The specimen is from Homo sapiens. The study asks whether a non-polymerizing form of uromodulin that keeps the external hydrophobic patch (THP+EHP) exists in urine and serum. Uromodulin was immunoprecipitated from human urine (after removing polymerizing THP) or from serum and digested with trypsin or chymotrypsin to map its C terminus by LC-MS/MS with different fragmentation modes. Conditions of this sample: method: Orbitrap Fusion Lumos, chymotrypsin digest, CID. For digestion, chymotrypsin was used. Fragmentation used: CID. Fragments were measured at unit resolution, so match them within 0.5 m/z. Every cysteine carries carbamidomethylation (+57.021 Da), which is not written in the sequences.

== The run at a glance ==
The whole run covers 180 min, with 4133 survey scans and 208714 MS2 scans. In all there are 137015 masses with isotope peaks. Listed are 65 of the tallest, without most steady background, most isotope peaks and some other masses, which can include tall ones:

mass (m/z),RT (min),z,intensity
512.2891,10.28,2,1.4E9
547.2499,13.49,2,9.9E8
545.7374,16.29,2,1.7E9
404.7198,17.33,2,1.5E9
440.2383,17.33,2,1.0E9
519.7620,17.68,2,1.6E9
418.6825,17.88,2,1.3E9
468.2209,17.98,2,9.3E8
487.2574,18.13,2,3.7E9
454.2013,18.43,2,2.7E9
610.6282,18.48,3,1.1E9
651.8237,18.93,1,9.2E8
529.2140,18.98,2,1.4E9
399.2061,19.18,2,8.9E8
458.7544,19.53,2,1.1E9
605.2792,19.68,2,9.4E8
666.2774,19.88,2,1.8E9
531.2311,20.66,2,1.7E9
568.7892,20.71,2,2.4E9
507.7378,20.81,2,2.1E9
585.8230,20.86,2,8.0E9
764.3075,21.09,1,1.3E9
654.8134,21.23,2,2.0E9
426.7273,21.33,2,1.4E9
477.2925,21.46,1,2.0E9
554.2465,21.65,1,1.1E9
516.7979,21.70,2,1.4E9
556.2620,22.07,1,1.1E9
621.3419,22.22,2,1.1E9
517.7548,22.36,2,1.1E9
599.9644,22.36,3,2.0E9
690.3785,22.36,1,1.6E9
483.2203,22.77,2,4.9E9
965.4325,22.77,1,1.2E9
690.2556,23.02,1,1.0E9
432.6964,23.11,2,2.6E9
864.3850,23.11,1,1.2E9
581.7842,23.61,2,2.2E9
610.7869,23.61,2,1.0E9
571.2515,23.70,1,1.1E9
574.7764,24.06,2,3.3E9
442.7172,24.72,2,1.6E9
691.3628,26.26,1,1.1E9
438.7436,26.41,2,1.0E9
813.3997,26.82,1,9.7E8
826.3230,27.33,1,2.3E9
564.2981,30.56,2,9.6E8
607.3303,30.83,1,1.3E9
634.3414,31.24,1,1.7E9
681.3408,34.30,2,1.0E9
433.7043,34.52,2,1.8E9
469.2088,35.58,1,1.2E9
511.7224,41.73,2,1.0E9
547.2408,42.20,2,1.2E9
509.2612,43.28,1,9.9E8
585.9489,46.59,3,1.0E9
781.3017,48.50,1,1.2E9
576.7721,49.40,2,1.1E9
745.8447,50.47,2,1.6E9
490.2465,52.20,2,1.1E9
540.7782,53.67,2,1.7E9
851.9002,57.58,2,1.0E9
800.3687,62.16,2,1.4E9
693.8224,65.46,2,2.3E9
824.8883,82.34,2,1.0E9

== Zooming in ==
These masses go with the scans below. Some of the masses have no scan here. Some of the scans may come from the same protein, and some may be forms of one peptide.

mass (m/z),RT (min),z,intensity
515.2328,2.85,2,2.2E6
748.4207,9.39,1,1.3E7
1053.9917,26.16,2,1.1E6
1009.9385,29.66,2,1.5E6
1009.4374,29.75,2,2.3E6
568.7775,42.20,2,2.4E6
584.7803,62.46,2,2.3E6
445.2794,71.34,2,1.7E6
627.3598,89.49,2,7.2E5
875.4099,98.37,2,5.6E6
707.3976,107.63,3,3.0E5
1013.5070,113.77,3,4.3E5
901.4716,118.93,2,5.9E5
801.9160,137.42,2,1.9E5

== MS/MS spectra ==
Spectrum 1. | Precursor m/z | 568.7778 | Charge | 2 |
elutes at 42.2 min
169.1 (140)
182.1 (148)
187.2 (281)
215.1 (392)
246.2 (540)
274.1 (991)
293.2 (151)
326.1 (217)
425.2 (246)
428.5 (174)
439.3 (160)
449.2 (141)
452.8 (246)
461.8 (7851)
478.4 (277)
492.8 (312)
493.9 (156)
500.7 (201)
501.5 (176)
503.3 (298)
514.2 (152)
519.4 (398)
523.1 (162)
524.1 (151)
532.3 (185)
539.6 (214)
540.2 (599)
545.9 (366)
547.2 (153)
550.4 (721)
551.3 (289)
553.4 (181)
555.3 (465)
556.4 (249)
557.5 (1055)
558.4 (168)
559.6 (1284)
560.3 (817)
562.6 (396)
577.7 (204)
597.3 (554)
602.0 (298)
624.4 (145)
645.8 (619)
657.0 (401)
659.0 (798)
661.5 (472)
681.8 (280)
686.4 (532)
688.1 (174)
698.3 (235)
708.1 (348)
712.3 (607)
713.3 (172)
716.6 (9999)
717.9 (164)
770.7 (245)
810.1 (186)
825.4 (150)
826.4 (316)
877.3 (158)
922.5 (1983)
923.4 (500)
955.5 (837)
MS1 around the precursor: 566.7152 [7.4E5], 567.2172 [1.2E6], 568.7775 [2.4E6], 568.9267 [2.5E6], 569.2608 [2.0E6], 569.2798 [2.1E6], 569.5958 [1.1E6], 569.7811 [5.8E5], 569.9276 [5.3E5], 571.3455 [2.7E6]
Annotated peaks: y1 +Y at 182.1, y6 at 712.3, y8 +PL at 922.5, y8²⁺ at 461.8, y9²⁺ +D at 519.4, b2 +VD at 215.1, b4 +PL at 425.2, b7 +DGT at 698.3, b8 +K at 826.4, b9 +E at 955.5, a2 at 187.2, prec-H2O²⁺ at 559.6, y6 isotope at 713.3, y8 isotope at 923.4
Interpretation: VDPLDGTKEY
Probability: 99%
Protein: 3'(2'),5'-bisphosphate nucleotidase 1 (BPNT1, O95861)

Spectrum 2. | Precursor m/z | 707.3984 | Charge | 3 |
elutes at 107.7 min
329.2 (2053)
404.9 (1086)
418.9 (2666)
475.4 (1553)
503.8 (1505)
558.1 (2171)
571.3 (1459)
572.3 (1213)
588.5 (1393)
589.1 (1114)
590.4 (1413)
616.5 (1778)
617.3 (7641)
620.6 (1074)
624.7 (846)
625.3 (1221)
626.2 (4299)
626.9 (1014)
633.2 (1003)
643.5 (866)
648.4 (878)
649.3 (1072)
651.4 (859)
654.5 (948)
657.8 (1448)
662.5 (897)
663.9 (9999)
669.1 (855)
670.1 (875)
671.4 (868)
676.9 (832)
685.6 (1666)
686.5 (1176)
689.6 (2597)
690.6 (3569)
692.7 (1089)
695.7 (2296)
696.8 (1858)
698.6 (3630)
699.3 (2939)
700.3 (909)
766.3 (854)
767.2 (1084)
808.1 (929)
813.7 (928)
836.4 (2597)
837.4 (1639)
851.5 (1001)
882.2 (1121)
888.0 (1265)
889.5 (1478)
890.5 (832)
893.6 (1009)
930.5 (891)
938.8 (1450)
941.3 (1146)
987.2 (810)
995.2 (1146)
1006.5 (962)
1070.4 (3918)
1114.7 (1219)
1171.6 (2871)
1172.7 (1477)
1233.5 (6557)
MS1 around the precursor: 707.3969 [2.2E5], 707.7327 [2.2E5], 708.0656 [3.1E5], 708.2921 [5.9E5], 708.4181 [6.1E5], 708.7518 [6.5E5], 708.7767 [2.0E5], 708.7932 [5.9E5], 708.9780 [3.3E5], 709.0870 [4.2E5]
Annotated peaks: y5 at 643.5, y7 +FV at 889.5, y9 +PQ at 1114.7, y9²⁺ at 558.1, y10 +G at 1171.6, b4 at 571.3, b6 +QH at 836.4, b6²⁺ at 418.9, b7²⁺ +L at 475.4, b8 +G at 1006.5, b8²⁺ at 503.8, b10²⁺ +PQ at 616.5, b14²⁺ at 882.2, b15²⁺ +I at 938.8, b15³⁺ at 626.2, b16²⁺ +I at 995.2, b16³⁺ at 663.9, y5-H2O at 625.3, b6 isotope at 837.4, y7 isotope at 890.5, y10 isotope at 1172.7
Interpretation: RWVEQHLGPQFVERIIL
Probability: 99%
Protein: 5'(3')-deoxyribonucleotidase, cytosolic type (NT5C, Q8TCD5)

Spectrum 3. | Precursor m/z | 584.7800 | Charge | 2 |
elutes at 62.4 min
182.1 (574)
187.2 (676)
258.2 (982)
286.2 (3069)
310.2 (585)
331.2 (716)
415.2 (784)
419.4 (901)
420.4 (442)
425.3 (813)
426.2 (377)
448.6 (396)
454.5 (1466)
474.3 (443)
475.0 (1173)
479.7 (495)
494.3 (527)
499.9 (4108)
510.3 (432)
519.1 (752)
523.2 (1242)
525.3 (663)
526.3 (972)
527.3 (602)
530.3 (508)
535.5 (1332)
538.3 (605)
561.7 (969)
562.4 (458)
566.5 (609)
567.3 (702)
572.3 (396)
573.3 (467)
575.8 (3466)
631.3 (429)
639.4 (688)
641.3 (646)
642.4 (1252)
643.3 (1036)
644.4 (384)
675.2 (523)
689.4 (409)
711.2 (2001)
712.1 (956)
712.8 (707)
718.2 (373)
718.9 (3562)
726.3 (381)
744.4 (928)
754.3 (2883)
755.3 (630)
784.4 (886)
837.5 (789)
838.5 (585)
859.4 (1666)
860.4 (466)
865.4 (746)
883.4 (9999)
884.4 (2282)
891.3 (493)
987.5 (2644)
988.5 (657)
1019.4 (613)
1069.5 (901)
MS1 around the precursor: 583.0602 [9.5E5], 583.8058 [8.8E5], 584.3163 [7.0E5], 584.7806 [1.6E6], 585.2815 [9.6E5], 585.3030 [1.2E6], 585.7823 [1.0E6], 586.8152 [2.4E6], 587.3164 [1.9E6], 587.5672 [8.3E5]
Annotated peaks: y1 +Y at 182.1, y2 +K at 310.2, y3 +D at 425.3, y4 +L at 538.3, y5 +T at 639.4, y6 +D at 754.3, y7 +E at 883.4, y8 +W at 1069.5, y8²⁺ at 535.5, b2 +VW at 286.2, b3 +E at 415.2, b4 +D at 530.3, b5 +T at 631.3, b6 +L at 744.4, b7 +D at 859.4, b8 +K at 987.5, y7-H2O at 865.4, y8-H2O²⁺ at 526.3, b6-H2O at 726.3, a2 at 258.2, prec-H2O²⁺ at 575.8, y6 isotope at 755.3, b7 isotope at 860.4, y7 isotope at 884.4, b8 isotope at 988.5
Interpretation: VWEDTLDKY
Probability: 99%
Protein: Isoform 2 of Extracellular matrix protein 1 (ECM1, Q16610-2)

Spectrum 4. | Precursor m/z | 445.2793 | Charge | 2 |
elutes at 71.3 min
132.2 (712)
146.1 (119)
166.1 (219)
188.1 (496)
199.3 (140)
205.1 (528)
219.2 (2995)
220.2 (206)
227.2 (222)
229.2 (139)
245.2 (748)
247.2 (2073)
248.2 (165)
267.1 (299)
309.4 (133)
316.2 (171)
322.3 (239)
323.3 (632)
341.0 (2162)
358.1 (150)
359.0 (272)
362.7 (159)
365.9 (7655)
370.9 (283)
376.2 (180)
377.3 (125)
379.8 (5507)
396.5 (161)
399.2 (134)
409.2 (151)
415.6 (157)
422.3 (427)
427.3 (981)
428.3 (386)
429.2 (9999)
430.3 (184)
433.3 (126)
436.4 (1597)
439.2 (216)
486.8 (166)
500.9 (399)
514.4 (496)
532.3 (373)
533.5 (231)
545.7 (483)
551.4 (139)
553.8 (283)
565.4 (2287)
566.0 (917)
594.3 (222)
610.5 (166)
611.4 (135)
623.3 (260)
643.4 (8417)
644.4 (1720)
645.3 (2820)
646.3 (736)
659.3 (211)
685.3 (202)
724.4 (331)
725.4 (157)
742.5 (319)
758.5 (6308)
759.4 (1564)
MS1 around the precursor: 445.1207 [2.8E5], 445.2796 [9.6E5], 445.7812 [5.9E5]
Annotated peaks: y1 +L at 132.2, y2 +I at 245.2, y5 +ERI at 643.4, y5²⁺ at 322.3, y6 +V at 742.5, b2 +FV at 247.2, b4 +ER at 532.3, b5 +I at 645.3, b6 +I at 758.5, b6²⁺ at 379.8, y2-H2O at 227.2, y6-H2O at 724.4, a2 at 219.2, prec-H2O²⁺ at 436.4, y5 isotope at 644.4, b5 isotope at 646.3, b6 isotope at 759.4
Interpretation: FVERIIL
Probability: 99%
Protein: 5'(3')-deoxyribonucleotidase, cytosolic type (NT5C, Q8TCD5)

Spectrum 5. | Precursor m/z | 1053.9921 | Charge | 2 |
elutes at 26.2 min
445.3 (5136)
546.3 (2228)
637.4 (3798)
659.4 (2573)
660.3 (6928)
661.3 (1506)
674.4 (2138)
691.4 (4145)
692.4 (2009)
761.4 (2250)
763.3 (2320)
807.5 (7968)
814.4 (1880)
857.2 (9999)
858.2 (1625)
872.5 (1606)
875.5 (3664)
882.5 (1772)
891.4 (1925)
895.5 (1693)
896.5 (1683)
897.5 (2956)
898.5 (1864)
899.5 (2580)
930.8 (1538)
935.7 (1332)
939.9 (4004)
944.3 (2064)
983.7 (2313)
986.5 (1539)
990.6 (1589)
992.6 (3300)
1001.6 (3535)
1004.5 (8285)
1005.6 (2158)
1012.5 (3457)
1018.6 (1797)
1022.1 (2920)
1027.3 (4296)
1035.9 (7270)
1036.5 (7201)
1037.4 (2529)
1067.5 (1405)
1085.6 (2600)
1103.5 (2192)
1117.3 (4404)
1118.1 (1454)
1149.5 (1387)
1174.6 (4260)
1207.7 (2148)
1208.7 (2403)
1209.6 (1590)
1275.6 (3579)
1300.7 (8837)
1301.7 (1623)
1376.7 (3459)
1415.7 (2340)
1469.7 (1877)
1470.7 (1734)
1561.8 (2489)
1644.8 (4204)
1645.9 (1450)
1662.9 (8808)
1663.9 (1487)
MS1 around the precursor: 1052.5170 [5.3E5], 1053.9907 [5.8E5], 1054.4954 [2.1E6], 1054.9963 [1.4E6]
Annotated peaks: y4 at 445.3, y5 +T at 546.3, y6 +K at 674.4, y7 +S at 761.4, y8 +N at 875.5, y9 +E at 1004.5, y11 +GI at 1174.6, y12 +T at 1275.6, y13 +T at 1376.7, y17²⁺ at 882.5, y18²⁺ +D at 939.9, b10 at 990.6, b11 +I at 1103.5, b15 at 1561.8, b16 +T at 1662.9, b19²⁺ +PQN at 1001.6, y9-H2O at 986.5, b8-H2O at 814.4, b11-H2O at 1085.6, b14-H2O at 1415.7, b16-H2O at 1644.8, y9 isotope at 1005.6, b16 isotope at 1663.9
Interpretation: EVDGTTQTTGIENSKTPQNS
Probability: 99%

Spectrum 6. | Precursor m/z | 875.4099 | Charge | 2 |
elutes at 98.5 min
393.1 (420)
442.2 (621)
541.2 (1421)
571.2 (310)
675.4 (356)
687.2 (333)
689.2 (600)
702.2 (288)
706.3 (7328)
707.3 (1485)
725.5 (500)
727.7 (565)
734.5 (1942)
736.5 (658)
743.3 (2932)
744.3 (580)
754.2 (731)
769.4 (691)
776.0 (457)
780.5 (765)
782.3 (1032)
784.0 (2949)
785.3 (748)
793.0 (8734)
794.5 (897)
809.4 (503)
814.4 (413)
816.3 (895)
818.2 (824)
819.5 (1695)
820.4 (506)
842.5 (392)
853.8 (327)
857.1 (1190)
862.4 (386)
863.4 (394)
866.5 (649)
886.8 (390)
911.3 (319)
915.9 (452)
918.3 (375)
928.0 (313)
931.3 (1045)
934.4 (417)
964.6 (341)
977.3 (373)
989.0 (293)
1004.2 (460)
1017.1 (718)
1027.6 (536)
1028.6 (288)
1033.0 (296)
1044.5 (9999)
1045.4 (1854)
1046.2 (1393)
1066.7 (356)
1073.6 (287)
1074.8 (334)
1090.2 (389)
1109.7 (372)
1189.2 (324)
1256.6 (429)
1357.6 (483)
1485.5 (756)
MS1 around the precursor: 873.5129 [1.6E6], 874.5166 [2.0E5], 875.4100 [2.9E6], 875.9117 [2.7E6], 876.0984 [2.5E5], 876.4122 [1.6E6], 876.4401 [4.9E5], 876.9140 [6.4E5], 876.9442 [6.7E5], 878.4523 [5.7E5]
Annotated peaks: y3 +QVF at 393.1, y6 +PDT at 706.3, y7 +L at 819.5, y8 +D at 934.4, y13²⁺ at 782.3, y14²⁺ +A at 818.2, b4 at 442.2, b5 +E at 571.2, b6 +M at 702.2, b7 +N at 816.3, b8 +D at 931.3, b9 +L at 1044.5, b11 +PD at 1256.6, b12 +T at 1357.6, b13 +Q at 1485.5, b13²⁺ at 743.3, b14²⁺ +V at 793.0, y6-NH3 at 689.2, b14-H2O²⁺ at 784.0, prec-H2O²⁺ at 866.5, y6 isotope at 707.3, y7 isotope at 820.4, b9 isotope at 1045.4
Interpretation: DAVREMNDLPDTQVF
Probability: 99%
Protein: 5'(3')-deoxyribonucleotidase, cytosolic type (NT5C, Q8TCD5)

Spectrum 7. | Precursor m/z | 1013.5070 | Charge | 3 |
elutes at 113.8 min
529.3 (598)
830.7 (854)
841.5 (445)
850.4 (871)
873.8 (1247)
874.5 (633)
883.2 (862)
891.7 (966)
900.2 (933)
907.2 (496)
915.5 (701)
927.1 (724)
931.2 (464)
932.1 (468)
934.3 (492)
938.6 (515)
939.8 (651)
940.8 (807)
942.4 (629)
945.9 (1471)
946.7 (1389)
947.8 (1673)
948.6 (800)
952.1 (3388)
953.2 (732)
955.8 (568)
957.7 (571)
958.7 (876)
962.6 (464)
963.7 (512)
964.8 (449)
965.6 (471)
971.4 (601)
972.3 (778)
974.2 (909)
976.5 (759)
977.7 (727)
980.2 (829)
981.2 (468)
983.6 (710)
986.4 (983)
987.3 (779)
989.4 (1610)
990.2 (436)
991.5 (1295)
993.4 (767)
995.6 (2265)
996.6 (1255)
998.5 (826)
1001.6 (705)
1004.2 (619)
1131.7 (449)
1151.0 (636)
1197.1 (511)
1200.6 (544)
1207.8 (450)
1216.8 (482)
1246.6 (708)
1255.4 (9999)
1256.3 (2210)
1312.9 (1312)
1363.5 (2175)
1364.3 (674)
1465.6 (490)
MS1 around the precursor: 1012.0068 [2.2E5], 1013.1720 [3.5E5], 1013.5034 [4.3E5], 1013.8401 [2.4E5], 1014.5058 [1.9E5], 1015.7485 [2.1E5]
Annotated peaks: y17²⁺ at 991.5, y22²⁺ at 1255.4, y23²⁺ +D at 1312.9, y25³⁺ +QT at 952.1, b5 at 529.3, y7-H2O at 942.4, b25²⁺ or y24²⁺ at 1363.5
Interpretation: AIQTDPNSNDGLVTVVKPIDFETNRM(+15.99)F picked at isotope +1
Probability: 40%
Protein: Cadherin-2 (CDH2, P19022), if the peptide is right

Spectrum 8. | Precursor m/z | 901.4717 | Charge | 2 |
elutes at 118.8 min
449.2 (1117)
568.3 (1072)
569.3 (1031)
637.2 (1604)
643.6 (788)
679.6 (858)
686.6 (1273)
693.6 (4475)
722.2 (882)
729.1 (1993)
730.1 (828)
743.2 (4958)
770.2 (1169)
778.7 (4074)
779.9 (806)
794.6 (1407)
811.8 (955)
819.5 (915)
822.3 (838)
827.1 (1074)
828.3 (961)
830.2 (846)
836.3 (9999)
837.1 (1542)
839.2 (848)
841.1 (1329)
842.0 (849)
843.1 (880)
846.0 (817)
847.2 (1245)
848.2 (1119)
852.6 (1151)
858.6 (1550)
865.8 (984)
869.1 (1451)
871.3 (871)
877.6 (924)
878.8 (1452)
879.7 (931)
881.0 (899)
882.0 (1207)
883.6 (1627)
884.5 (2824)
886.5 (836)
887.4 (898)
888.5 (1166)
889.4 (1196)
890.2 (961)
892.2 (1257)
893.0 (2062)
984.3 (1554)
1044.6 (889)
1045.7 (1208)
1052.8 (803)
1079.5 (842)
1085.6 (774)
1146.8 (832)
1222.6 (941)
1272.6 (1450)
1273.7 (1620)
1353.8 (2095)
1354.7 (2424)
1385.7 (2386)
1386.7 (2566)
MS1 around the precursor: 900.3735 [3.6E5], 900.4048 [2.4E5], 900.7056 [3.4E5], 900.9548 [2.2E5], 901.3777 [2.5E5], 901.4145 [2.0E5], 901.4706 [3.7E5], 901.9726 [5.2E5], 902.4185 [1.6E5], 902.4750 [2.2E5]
Annotated peaks: y12 at 1353.8, b4 at 449.2, b9 at 1045.7, b11 +DI at 1273.7, b12 +I at 1386.7, b12²⁺ at 693.6, b13²⁺ +V at 743.2, b14²⁺ +A at 778.7, b15²⁺ +N at 836.3
Interpretation: YGEVPEN(+0.98)RVDIIVANL
Probability: 45%
Could also be: YGEVPENRVDIIVAN(+0.98)L (45%)
Protein: Cadherin-2 (CDH2, P19022)

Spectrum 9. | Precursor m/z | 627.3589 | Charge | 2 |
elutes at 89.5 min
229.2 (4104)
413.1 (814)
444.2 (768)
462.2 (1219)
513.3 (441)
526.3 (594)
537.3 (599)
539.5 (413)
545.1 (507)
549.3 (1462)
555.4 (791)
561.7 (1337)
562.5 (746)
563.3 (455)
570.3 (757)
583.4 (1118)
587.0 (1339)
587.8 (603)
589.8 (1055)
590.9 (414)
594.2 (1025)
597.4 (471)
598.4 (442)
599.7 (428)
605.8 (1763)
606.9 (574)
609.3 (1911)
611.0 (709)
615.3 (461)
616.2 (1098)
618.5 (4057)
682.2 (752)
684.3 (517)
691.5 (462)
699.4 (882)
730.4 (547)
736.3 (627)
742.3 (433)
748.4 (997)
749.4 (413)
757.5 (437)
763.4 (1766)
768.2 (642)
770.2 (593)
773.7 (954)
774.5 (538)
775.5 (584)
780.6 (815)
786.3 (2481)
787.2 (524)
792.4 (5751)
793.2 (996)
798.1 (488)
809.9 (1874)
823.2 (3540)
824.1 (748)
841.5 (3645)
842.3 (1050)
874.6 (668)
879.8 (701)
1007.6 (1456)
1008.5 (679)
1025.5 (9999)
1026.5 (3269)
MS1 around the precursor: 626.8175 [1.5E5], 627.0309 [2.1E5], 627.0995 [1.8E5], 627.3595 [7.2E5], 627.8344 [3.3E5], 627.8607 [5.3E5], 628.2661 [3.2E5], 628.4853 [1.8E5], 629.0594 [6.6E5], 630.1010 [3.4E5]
Annotated peaks: y2 +PL at 229.2, y5 +NQV at 570.3, y6 +E at 699.4, y8 +AA at 841.5, b4 at 413.1, b6 +AA at 555.4, b7 +E at 684.3, b10 +NQV at 1025.5, b6-H2O at 537.3, b10-H2O at 1007.6, prec-H2O²⁺ at 618.5, b10 isotope at 1026.5
Interpretation: VLTVAAENQVPL
Probability: 99%
Protein: Cadherin-2 (CDH2, P19022)

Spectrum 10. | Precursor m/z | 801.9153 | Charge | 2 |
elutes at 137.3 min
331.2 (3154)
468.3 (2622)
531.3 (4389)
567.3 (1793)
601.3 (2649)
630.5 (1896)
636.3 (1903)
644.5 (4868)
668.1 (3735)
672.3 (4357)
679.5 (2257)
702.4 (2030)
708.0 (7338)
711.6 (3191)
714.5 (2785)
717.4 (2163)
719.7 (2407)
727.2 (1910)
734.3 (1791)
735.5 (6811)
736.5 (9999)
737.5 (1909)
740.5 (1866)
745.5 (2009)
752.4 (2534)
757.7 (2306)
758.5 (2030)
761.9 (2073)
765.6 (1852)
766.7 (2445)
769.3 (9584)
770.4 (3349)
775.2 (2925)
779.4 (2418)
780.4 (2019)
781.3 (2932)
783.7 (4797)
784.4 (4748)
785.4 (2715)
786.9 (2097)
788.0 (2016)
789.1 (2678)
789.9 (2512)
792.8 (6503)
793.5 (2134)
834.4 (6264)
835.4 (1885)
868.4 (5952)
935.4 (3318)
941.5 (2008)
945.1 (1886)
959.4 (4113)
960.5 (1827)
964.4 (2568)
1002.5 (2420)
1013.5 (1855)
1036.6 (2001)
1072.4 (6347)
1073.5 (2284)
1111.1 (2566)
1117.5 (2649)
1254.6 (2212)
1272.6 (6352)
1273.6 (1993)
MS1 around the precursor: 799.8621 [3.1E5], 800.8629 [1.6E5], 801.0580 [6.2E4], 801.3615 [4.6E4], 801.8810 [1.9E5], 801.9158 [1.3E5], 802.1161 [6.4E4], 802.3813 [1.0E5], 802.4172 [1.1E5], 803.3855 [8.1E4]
Annotated peaks: y4 at 331.2, y6 +TV at 531.3, y7 +I at 644.5, b9 at 959.4, b10 +I at 1072.4, b12 +TV at 1272.6, b9-H2O at 941.5, b12-H2O at 1254.6, prec-H2O²⁺ at 792.8, b9 isotope at 960.5, b10 isotope at 1073.5, b12 isotope at 1273.6
Interpretation: TINN(+0.98)ETGDIITVAAGL
Probability: 50%
Could also be: TIN(+0.98)NETGDIITVAAGL (35%)
Protein: Cadherin-2 (CDH2, P19022)

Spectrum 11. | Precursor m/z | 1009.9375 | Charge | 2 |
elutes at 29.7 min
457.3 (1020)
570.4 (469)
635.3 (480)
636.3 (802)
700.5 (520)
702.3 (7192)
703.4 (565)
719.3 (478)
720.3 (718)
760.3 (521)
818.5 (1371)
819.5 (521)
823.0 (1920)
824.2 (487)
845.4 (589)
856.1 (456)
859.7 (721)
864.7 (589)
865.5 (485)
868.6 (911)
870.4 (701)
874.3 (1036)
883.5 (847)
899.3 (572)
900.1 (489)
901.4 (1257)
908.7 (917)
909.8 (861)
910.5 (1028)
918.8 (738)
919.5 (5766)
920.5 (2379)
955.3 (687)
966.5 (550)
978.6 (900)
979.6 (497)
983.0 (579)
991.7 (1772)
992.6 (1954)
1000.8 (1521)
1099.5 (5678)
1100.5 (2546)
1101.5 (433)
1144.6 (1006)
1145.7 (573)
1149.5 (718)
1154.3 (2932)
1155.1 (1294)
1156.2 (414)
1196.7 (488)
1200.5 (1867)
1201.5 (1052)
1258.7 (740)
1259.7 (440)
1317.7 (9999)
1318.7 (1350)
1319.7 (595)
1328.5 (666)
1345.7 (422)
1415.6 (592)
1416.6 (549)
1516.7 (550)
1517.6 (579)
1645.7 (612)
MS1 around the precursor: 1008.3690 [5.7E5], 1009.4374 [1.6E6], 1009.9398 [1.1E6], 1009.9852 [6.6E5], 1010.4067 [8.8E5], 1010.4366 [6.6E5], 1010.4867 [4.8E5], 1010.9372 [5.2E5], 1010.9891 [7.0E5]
Annotated peaks: y6 at 760.3, y7 +N at 874.3, y9 +PQ at 1099.5, y10 +T at 1200.5, y11 +K at 1328.5, y12 +S at 1415.6, y13 +T at 1516.7, y14 +E at 1645.7, y16²⁺ +GI at 908.7, b8 at 818.5, b9 +T at 919.5, b11 +PQ at 1144.6, b12 +N at 1258.7, b13 +S at 1345.7, b16²⁺ +DDC at 868.6, a13 at 1317.7, prec-H2O²⁺ at 1000.8, b8 isotope at 819.5, b9 isotope at 920.5, y9 isotope at 1100.5, b11 isotope at 1145.7, y10 isotope at 1201.5, b12 isotope at 1259.7, y12 isotope at 1416.6, y13 isotope at 1517.6
Interpretation: TTGIETSKTPQNSDDCTY picked at isotope +1
Probability: 99%

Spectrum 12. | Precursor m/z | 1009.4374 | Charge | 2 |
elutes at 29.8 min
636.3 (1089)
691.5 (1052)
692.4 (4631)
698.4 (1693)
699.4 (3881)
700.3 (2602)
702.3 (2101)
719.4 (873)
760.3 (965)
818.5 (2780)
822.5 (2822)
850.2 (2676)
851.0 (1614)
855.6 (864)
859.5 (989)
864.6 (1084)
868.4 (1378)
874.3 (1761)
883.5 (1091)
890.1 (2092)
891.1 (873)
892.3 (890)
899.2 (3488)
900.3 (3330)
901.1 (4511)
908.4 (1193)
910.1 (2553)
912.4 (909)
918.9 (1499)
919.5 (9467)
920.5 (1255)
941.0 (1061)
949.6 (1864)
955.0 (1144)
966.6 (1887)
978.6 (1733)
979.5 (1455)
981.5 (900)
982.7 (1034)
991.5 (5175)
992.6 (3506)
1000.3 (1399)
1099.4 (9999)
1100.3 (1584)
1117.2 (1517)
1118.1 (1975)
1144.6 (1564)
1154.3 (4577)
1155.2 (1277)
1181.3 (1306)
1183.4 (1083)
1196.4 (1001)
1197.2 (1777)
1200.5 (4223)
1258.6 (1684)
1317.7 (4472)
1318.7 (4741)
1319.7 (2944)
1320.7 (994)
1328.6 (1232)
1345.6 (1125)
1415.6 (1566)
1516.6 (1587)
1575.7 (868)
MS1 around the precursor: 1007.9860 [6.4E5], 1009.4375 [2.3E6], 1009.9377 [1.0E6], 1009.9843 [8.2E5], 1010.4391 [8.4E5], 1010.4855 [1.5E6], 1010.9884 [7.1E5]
Annotated peaks: y6 at 760.3, y7 +N at 874.3, y9 +PQ at 1099.4, y10 +T at 1200.5, y11 +K at 1328.6, y12 +S at 1415.6, y13 +T at 1516.6, y16²⁺ +GIE at 908.4, b8 at 818.5, b9 +T at 919.5, b11 +PQ at 1144.6, b12 +N at 1258.6, b13 +S at 1345.6, b15 +DD at 1575.7, b9 isotope at 920.5, y9 isotope at 1100.3
Interpretation: TTGIETSKTPQNSDDCTY
Probability: 99%

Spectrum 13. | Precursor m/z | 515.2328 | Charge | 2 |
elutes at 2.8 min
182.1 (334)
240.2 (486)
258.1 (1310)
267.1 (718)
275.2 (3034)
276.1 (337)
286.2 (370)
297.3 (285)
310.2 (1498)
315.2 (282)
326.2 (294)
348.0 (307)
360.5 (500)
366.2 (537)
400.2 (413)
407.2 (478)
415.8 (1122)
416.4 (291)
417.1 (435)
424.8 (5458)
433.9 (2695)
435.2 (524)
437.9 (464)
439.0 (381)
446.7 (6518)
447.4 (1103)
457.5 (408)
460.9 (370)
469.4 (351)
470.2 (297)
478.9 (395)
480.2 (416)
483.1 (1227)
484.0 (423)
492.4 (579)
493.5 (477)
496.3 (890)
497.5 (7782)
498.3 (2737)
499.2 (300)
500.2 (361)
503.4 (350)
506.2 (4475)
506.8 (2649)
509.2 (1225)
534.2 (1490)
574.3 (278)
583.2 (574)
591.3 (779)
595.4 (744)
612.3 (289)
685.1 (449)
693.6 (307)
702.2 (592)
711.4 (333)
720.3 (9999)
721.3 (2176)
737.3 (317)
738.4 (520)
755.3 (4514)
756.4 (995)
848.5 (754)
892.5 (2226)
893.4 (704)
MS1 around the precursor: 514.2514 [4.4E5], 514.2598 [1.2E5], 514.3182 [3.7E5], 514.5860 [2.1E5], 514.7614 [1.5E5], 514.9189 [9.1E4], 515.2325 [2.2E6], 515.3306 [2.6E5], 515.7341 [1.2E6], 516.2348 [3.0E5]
Annotated peaks: y1 +Y at 182.1, y2 +K at 310.2, y4 +GE at 496.3, y5 +V at 595.4, y6 +C at 755.3, y7 +H at 892.5, y7²⁺ at 446.7, b2 +HH at 275.2, b3 +C at 435.2, b4 +V at 534.2, b5 +G at 591.3, b6 +E at 720.3, b7 +K at 848.5, b7²⁺ at 424.8, y6-H2O at 737.3, y6-NH3 at 738.4, b2-NH3 at 258.1, b3-H2O at 417.1, b6-H2O at 702.2, a3 at 407.2, prec-H2O²⁺ at 506.2, b6 isotope at 721.3, y6 isotope at 756.4, y7 isotope at 893.4
Interpretation: HHCVGEKY
Probability: 99%
Protein: 5'(3')-deoxyribonucleotidase, cytosolic type (NT5C, Q8TCD5)

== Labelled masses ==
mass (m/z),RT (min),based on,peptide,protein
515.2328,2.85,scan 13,HHCVGEKY,NT5C
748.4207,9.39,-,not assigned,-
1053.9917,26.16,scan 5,EVDGTTQTTGIENSKTPQNS,-
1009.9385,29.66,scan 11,TTGIETSKTPQNSDDCTY picked at isotope +1,-
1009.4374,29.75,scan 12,TTGIETSKTPQNSDDCTY,-
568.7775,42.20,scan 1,VDPLDGTKEY,BPNT1
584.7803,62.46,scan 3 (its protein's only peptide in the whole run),VWEDTLDKY,ECM1 (rests on one peptide)
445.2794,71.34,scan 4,FVERIIL,NT5C
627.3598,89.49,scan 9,VLTVAAENQVPL,CDH2
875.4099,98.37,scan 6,DAVREMNDLPDTQVF,NT5C
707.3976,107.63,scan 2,RWVEQHLGPQFVERIIL,NT5C
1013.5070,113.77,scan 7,AIQTDPNSNDGLVTVVKPIDFETNRM(+15.99)F picked at isotope +1 (only a guess),"CDH2, if the peptide is right"
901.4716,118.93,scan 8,YGEVPEN(+0.98)RVDIIVANL (site uncertain),CDH2
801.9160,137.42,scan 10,TINN(+0.98)ETGDIITVAAGL (site uncertain),CDH2

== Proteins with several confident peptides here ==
- Scans 2, 4, 6 and 13: 4 peptides of 5'(3')-deoxyribonucleotidase, cytosolic type (NT5C, Q8TCD5). These scans cover residues 82-96 and 106-130 of its 201 residues.
- Scans 8, 9 and 10: 3 peptides of Cadherin-2 (CDH2, P19022). These scans cover residues 322-337, 388-403 and 459-470 of its 906 residues. Scan 7 may belong here too.